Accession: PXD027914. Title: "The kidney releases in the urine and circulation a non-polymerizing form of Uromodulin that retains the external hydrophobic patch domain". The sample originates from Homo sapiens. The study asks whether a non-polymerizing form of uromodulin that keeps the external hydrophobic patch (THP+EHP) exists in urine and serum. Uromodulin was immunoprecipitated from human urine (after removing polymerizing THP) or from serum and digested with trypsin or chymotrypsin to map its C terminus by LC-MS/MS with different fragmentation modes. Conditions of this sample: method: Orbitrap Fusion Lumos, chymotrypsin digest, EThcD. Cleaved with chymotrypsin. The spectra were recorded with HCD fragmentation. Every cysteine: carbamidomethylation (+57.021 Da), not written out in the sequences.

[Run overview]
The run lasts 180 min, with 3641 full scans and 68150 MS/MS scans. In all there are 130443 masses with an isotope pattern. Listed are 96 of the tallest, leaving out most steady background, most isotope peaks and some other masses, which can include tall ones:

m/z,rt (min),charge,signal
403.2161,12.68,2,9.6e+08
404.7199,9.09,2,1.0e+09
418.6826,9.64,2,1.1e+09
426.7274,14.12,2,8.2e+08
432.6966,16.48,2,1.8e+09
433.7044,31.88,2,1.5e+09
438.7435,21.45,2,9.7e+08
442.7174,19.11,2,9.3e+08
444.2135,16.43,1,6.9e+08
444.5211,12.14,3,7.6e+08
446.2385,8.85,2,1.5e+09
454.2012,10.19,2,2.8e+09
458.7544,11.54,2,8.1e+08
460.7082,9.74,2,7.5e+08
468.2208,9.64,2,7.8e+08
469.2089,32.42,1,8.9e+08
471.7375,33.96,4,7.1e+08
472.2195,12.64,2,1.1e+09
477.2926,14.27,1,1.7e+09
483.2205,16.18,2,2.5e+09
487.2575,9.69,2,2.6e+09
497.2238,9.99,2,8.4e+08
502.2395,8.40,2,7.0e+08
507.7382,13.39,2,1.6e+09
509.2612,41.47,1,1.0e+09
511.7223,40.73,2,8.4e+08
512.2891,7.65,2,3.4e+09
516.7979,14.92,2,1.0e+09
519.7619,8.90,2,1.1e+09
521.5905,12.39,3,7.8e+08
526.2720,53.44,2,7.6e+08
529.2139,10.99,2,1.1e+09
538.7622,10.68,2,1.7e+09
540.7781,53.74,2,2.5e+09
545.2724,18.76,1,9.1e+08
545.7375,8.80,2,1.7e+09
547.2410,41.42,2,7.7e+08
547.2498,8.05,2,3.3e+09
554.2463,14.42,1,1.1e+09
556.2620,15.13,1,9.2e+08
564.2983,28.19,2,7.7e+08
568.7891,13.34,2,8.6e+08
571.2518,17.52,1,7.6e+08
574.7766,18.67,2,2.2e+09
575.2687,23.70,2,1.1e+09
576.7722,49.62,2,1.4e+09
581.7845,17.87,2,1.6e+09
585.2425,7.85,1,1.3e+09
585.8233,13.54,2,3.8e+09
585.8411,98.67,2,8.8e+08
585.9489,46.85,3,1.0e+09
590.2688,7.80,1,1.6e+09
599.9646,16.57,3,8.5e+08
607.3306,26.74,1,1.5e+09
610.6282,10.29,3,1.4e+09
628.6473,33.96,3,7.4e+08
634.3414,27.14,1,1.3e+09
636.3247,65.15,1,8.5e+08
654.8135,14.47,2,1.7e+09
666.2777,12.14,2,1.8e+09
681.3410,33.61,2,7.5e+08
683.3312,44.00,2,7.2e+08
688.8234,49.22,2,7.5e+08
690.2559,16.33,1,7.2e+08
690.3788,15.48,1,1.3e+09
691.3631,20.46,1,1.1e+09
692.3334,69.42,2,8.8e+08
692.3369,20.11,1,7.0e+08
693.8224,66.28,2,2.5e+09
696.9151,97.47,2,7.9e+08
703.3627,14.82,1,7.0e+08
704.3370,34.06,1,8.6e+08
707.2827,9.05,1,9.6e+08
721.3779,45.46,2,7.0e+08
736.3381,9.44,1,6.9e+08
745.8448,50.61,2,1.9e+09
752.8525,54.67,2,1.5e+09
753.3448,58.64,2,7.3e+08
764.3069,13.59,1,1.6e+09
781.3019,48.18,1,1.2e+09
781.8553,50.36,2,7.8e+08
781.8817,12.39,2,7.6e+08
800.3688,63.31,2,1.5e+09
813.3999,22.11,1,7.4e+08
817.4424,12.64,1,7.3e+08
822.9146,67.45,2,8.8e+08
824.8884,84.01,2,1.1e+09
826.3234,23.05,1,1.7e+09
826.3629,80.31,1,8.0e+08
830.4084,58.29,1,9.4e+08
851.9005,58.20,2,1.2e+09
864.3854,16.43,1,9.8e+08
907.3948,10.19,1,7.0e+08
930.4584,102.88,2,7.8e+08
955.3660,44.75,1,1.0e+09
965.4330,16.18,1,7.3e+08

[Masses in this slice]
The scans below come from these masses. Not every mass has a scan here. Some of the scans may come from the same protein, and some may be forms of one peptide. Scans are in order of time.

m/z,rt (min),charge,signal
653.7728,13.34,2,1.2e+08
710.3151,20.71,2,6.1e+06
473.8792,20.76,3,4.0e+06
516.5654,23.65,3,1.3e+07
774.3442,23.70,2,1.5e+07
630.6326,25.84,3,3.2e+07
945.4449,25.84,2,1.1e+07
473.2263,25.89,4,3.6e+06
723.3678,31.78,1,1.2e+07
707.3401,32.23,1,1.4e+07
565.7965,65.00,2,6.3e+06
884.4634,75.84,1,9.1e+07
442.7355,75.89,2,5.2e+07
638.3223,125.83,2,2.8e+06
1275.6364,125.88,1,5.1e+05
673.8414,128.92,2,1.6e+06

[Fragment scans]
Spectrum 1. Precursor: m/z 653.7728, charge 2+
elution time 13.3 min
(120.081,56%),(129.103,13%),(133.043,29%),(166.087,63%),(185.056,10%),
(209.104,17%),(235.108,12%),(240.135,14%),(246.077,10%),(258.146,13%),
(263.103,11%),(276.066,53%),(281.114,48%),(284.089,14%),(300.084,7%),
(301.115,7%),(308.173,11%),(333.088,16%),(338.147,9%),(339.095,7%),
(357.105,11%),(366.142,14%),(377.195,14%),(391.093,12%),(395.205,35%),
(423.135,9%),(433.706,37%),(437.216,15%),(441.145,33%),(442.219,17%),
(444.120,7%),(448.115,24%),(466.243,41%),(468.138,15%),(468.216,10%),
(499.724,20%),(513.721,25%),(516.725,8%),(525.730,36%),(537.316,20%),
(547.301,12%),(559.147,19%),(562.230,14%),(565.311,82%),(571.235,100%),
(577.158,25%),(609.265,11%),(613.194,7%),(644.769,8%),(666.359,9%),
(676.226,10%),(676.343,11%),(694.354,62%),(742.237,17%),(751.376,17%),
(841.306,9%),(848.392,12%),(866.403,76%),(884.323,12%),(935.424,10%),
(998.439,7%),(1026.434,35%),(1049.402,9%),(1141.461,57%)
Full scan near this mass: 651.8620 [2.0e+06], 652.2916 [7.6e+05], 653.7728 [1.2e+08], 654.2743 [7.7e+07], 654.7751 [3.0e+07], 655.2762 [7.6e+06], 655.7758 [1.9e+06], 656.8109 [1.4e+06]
Proposed peptides: {"KEHAVEGDCDF": 0.99}
Fragment ions: b10(2+) at 571.24 | b5 at 565.31 | b8 at 866.40 | y1 at 166.09 | b6 at 694.35 | b10 at 1141.46 | F immonium at 120.08 | int. DC at 276.07 | y2 at 281.11 | b4 at 466.24 | b8(2+) at 433.71 | b9 at 1026.43 | b3 at 395.21 | y3 at 441.15 | C(cam) immonium at 133.04 | b9(2+) at 513.72 | int. GDCD at 448.12 | a5 at 537.32 | b7 at 751.38 | int. HA at 209.10 | y6 at 742.24 | int. GDC at 333.09 | int. EHAV at 437.22 | b2-18 at 240.14 | b3-18 at 377.20 | b10-18(2+) at 562.23 | b2 at 258.15 | b8-18 at 848.39 | b5-18 at 547.30 | int. DCD at 391.09 | y2-18 at 263.10 | int. HAV at 308.17 | b6-18 at 676.34 | int. EHA at 338.15 | y3-18 at 423.14 | y7 at 841.31 | a6 at 666.36 | y9 at 1049.40 | p-18(2+) at 644.77 | a9 at 998.44 | y5 at 613.19

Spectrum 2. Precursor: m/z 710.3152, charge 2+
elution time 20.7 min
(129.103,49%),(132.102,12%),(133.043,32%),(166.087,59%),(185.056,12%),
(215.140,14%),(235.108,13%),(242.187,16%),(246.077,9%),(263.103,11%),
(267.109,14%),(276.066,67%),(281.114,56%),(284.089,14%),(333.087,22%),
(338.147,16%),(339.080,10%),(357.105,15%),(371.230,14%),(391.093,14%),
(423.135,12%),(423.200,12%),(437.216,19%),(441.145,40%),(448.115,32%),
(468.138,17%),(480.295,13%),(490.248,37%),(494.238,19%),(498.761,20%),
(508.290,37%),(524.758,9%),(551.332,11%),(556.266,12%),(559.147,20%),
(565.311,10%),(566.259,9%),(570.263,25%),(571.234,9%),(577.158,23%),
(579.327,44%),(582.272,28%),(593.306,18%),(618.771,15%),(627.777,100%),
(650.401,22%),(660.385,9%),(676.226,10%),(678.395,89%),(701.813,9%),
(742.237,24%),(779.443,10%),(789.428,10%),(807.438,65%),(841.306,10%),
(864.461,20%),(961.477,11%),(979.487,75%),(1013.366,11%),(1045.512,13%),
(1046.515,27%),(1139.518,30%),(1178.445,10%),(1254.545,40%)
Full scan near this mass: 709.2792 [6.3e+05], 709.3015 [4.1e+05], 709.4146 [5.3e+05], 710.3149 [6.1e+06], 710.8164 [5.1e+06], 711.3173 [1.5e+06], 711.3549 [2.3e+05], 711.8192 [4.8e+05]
Against scan 1, the neutral mass is about 113.08 Da heavier. Shared peaks include scan 1's y1, y2, y3, y6 and y7. Shifted by that mass: that scan's b2 to 371.23 (b3 here), b3 to 508.29 (b4 here), b4 to 579.33 (b5 here), b5 to 678.40 (b6 here), b6 to 807.44 (b7 here).
Proposed peptides: {"LKEHAVEGDCDF": 0.99}
Fragment ions: b11(2+) at 627.78 | b6 at 678.40 | b9 at 979.49 | int. DC at 276.07 | b7 at 807.44 | y1 at 166.09 | y2 at 281.11 | b5 at 579.33 | y3 at 441.15 | b11 at 1254.55 | b9(2+) at 490.25 | b4 at 508.29 | int. GDCD at 448.12 | C(cam) immonium at 133.04 | b10 at 1139.52 | b10(2+) at 570.26 | y6 at 742.24 | int. GDC at 333.09 | a6 at 650.40 | b8 at 864.46 | int. EHAV at 437.22 | b2 at 242.19 | int. EHA at 338.15 | b11-18(2+) at 618.77 | int. EH at 267.11 | int. DCD at 391.09 | b3 at 371.23 | a4 at 480.30 | y3-18 at 423.14 | b9-18 at 961.48 | y2-18 at 263.10 | a5 at 551.33 | y10 at 1178.45 | a7 at 779.44 | y7 at 841.31 | b7-18 at 789.43 | b6-18 at 660.39

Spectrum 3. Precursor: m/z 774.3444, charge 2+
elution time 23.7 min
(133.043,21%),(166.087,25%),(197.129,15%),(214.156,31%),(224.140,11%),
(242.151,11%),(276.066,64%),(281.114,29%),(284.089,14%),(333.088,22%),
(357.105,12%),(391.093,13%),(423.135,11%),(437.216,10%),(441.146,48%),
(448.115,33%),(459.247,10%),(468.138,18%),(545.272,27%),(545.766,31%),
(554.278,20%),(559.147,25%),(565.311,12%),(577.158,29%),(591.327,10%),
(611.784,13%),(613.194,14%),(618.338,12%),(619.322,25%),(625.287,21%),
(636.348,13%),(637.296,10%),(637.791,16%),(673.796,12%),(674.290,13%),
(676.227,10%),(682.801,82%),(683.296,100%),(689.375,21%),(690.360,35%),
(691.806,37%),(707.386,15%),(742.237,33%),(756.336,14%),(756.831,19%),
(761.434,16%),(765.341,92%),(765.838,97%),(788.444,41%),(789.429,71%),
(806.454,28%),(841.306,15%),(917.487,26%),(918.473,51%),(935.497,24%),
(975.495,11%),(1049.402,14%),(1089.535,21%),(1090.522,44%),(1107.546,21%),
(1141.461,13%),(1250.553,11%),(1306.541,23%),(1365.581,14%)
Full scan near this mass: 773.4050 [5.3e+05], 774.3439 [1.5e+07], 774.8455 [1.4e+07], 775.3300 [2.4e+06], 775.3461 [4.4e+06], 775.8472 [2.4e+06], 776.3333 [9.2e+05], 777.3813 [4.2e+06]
Against scan 2, this peptide measures about 128.06 Da heavier. The peaks in common include scan 2's y1, y2, y3, y6 and y7. Shifted by that mass: that scan's b4 to 636.35 (b5 here), b5 to 707.39 (b6 here), b6 to 806.45 (b7 here), b7 to 935.50 (b8 here), b9 to 1107.55 (b10 here).
Proposed peptides: {"QLKEHAVEGDCDF": 0.99}
Fragment ions: b12-17(2+) at 683.30 | p-17(2+) at 765.84 | p-18(2+) at 765.34 | b12-18(2+) at 682.80 | b7-17 at 789.43 | int. DC at 276.07 | b8-17 at 918.47 | y3 at 441.15 | b10-17 at 1090.52 | b7-18 at 788.44 | b12(2+) at 691.81 | b6-17 at 690.36 | int. GDCD at 448.12 | y6 at 742.24 | b10-17(2+) at 545.77 | a2 at 214.16 | y2 at 281.11 | b7 at 806.45 | b10-18(2+) at 545.27 | b8-18 at 917.49 | b5-17 at 619.32 | y1 at 166.09 | b8 at 935.50 | y11 at 1306.54 | int. GDC at 333.09 | b11-18(2+) at 625.29 | b10 at 1107.55 | b6-18 at 689.38 | b10-18 at 1089.54 | C(cam) immonium at 133.04 | b10(2+) at 554.28 | y7 at 841.31 | b6 at 707.39 | b12-17 at 1365.58 | y5 at 613.19 | y9 at 1049.40 | int. DCD at 391.09 | b5 at 636.35 | b5-18 at 618.34 | y3-18 at 423.14 | b2 at 242.15 | b11-17 at 1250.55 | b2-18 at 224.14 | b9-17 at 975.50 | b8-18(2+) at 459.25 | int. EHAV at 437.22

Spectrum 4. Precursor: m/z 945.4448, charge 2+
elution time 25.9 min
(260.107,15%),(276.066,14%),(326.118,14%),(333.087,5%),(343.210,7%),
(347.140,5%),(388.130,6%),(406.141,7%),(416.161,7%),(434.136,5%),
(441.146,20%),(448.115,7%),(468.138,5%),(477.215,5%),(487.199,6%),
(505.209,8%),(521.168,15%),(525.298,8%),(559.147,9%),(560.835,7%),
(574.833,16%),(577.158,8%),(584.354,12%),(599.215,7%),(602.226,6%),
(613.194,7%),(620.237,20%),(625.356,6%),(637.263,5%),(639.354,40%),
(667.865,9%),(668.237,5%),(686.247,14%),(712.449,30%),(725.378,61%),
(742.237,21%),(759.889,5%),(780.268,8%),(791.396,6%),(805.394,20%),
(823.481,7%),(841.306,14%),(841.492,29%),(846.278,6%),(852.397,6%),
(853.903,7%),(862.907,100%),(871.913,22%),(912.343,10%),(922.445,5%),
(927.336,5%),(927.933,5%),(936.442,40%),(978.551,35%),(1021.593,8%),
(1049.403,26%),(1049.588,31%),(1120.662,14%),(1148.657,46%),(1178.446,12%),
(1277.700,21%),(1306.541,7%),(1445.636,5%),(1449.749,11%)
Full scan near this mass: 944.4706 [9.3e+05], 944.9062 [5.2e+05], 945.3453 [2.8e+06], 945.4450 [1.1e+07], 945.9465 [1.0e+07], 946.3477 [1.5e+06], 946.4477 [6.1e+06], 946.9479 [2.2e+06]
Against scan 3, this peptide measures about 342.20 Da heavier. Recurring here: scan 3's y3, y5, y6, y7, y9 and y11. Shifted by that mass: that scan's b2 to 584.35 (b5 here), b5 to 978.55 (b8 here), b6 to 1049.59 (b9 here), b7 to 1148.66 (b10 here), b8 to 1277.70 (b11 here).
Proposed peptides: {"SVRQLKEHAVEGDCDF": 0.99}
Fragment ions: b15(2+) at 862.91 | b13(2+) at 725.38 | b10 at 1148.66 | b11(2+) at 639.35 | p-18(2+) at 936.44 | b8 at 978.55 | b9 at 1049.59 | b6 at 712.45 | b7 at 841.49 | y9 at 1049.40 | y6 at 742.24 | b11 at 1277.70 | b14(2+) at 805.39 | y3 at 441.15 | b10(2+) at 574.83 | a10 at 1120.66 | int. DC at 276.07 | y7 at 841.31 | b5 at 584.35 | y10 at 1178.45 | b13 at 1449.75 | y8 at 912.34 | b12(2+) at 667.87 | a9 at 1021.59 | b9(2+) at 525.30 | b3 at 343.21 | int. GDCD at 448.12 | y5 at 613.19 | y11 at 1306.54 | b7-18 at 823.48 | b15-18(2+) at 853.90 | y14(2+) at 852.40 | int. GDC at 333.09

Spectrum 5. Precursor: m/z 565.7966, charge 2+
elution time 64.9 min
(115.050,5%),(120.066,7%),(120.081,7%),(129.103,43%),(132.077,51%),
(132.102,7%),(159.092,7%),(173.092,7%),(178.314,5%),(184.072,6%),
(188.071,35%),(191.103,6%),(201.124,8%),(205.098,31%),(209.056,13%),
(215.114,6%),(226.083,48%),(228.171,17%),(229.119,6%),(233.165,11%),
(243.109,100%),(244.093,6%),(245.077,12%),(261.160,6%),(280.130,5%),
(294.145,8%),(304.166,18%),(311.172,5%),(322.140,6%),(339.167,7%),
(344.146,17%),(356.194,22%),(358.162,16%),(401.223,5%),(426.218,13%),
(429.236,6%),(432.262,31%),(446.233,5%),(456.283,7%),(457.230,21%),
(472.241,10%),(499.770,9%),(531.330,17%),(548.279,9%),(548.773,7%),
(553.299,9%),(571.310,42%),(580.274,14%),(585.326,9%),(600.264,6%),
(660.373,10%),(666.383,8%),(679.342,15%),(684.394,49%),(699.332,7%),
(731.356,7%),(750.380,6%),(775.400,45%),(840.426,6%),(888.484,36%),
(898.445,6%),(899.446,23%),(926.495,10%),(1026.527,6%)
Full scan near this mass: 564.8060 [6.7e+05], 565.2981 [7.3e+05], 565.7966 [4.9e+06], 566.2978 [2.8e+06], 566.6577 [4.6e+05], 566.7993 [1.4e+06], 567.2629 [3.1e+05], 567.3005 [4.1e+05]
Proposed peptides: {"NQIDEVKVW": 0.99}
Fragment ions: b2 at 243.11 | b2-17 at 226.08 | y6 at 775.40 | y7 at 888.48 | y3 at 432.26 | y1 at 205.10 | b3 at 356.19 | int. IDEV at 457.23 | y2 at 304.17 | int. VK at 228.17 | int. DEV at 344.15 | y4 at 531.33 | int. IDE at 358.16 | int. DE at 245.08 | int. DEVK at 472.24 | b8 at 926.50 | y5 at 660.37 | y8-18(2+) at 499.77 | int. ID-28 at 201.12 | b6 at 699.33 | b3-17 at 339.17 | int. EVKV at 456.28 | W immonium at 159.09 | a2 at 215.11 | b5 at 600.26 | int. ID at 229.12

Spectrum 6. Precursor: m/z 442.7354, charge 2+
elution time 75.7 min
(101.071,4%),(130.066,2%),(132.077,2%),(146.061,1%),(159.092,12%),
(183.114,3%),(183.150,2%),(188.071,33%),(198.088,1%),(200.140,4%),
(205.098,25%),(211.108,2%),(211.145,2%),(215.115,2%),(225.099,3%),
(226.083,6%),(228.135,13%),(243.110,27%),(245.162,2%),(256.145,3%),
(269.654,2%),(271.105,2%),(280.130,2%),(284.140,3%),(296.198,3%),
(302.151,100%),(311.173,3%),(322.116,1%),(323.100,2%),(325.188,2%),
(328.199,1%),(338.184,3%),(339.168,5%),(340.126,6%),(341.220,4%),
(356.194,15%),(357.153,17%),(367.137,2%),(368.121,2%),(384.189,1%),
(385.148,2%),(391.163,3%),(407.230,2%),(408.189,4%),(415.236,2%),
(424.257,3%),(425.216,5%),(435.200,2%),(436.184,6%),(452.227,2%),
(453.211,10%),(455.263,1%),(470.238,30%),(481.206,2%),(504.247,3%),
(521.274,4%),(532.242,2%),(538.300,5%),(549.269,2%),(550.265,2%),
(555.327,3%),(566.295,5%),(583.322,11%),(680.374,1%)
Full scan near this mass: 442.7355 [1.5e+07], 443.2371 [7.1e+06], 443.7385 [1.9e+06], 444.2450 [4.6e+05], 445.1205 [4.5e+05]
Proposed peptides: {"INQNLPW": 0.85}
Fragment ions: y2 at 302.15 | b4 at 470.24 | int. NQ at 243.11 | y1 at 205.10 | int. NQN at 357.15 | b3 at 356.19 | b2 at 228.14 | W immonium at 159.09 | b5 at 583.32 | b4-17 at 453.21 | b3-17 at 339.17 | b5-17 at 566.30 | a2 at 200.14 | Q immonium at 101.07 | a5 at 555.33 | y2-18 at 284.14 | b3-18 at 338.18 | b2-17 at 211.11 | int. NQ-28 at 215.12 | b4-18 at 452.23 | int. NLP at 325.19 | int. LP-28 at 183.15 | y3 at 415.24 | int. LP at 211.15 | a3 at 328.20 | b6 at 680.37

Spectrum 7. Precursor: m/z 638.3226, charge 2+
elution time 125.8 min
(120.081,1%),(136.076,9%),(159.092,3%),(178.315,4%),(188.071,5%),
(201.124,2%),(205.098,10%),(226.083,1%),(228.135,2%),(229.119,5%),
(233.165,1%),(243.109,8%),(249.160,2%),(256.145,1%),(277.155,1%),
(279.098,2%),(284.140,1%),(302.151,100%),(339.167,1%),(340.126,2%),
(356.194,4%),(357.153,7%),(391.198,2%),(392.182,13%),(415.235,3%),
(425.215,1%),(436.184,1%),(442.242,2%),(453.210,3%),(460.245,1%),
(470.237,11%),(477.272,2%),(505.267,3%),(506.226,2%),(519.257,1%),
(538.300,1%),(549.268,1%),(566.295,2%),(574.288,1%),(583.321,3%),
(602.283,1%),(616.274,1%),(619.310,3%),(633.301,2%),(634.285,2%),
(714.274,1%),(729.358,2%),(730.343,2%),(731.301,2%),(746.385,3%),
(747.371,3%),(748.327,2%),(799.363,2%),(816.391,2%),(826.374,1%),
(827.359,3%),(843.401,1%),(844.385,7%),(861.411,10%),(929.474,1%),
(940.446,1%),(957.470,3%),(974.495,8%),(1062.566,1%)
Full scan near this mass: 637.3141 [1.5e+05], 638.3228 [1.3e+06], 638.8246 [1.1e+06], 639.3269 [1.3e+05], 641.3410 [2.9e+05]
Against scan 6, the neutral mass is about 391.17 Da heavier. The peaks in common include that scan's y1, y2 and y3. Shifted by that mass: scan 6's b2 to 619.31 (b5 here), b3 to 747.37 (b6 here), b4 to 861.41 (b7 here), b5 to 974.50 (b8 here).
Proposed peptides: {"IDYINQNLPW": 0.99}
Fragment ions: y2 at 302.15 | b3 at 392.18 | int. INQN at 470.24 | b7 at 861.41 | y1 at 205.10 | Y immonium at 136.08 | b8 at 974.50 | int. NQ at 243.11 | int. NQN at 357.15 | b7-17 at 844.39 | b2 at 229.12 | int. INQ at 356.19 | b8-17 at 957.47 | b6 at 747.37 | W immonium at 159.09 | b4 at 505.27 | b5 at 619.31 | y3 at 415.24 | int. DYIN at 506.23 | a4 at 477.27 | a2 at 201.12 | b6-17 at 730.34 | int. YI-28 at 249.16 | b6-18 at 729.36 | int. IN at 228.14 | int. YIN at 391.20 | int. DY at 279.10 | b5-17 at 602.28 | int. YINQ at 519.26 | int. YI at 277.16 | y2-18 at 284.14 | b7-18 at 843.40

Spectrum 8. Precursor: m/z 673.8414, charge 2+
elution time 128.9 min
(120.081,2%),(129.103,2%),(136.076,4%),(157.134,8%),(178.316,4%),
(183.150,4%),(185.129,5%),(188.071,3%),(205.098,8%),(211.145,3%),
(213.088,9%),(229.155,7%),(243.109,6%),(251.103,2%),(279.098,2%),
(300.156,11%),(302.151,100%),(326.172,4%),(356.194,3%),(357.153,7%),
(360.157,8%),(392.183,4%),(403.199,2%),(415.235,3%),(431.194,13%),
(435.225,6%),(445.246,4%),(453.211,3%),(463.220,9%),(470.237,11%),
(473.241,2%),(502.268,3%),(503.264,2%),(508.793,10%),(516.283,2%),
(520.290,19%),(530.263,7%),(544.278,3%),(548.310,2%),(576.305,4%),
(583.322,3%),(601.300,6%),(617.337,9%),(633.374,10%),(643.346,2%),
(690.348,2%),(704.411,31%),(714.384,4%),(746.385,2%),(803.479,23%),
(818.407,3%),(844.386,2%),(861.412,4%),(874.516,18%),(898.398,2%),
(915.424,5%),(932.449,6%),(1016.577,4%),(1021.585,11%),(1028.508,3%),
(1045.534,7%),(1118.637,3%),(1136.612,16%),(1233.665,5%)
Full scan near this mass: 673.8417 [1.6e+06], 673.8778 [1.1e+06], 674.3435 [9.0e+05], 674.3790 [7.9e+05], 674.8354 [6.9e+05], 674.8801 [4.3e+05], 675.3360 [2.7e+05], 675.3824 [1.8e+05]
Against scan 7, the neutral mass is about 71.04 Da heavier. The peaks in common include scan 7's y1, y2 and y3. Moved by the same mass: scan 7's b2 to 300.16 (b3 here), b3 to 463.22 (b4 here), b4 to 576.31 (b5 here), b5 to 690.35 (b6 here), b6 to 818.41 (b7 here).
Proposed peptides: {"AIDYINQNLPW": 0.99}
Fragment ions: y2 at 302.15 | int. INQN at 470.24 | b3 at 300.16 | b4 at 463.22 | a2 at 157.13 | y1 at 205.10 | b9 at 1045.53 | int. NQN at 357.15 | b8 at 932.45 | a4 at 435.23 | b2 at 185.13 | b8-17 at 915.42 | b5 at 576.31 | Y immonium at 136.08 | int. IDY at 392.18 | b7 at 818.41 | b9-17 at 1028.51 | int. INQ at 356.19 | y3 at 415.24 | b6 at 690.35 | a5 at 548.31

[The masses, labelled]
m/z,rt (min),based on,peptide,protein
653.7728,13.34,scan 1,KEHAVEGDCDF,AHSG
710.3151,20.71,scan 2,LKEHAVEGDCDF,AHSG
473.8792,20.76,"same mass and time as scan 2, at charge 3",LKEHAVEGDCDF,AHSG
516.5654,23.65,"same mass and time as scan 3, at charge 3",QLKEHAVEGDCDF,AHSG
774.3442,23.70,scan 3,QLKEHAVEGDCDF,AHSG
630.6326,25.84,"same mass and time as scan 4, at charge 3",SVRQLKEHAVEGDCDF,AHSG
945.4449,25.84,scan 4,SVRQLKEHAVEGDCDF,AHSG
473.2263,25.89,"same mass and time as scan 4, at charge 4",SVRQLKEHAVEGDCDF,AHSG
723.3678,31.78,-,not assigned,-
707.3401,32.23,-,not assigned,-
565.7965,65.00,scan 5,NQIDEVKVW,AHSG
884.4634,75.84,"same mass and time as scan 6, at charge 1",INQNLPW,AHSG
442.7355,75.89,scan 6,INQNLPW,AHSG
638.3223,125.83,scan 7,IDYINQNLPW,AHSG
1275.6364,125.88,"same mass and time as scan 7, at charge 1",IDYINQNLPW,AHSG
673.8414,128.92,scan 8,AIDYINQNLPW,AHSG

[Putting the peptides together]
- Scans 1, 2, 3, 4, 5, 6, 7 and 8: 8 peptides of Alpha-2-HS-glycoprotein (AHSG, P02765). These scans cover residues 44-54, 61-69 and 101-116 of its 367 residues.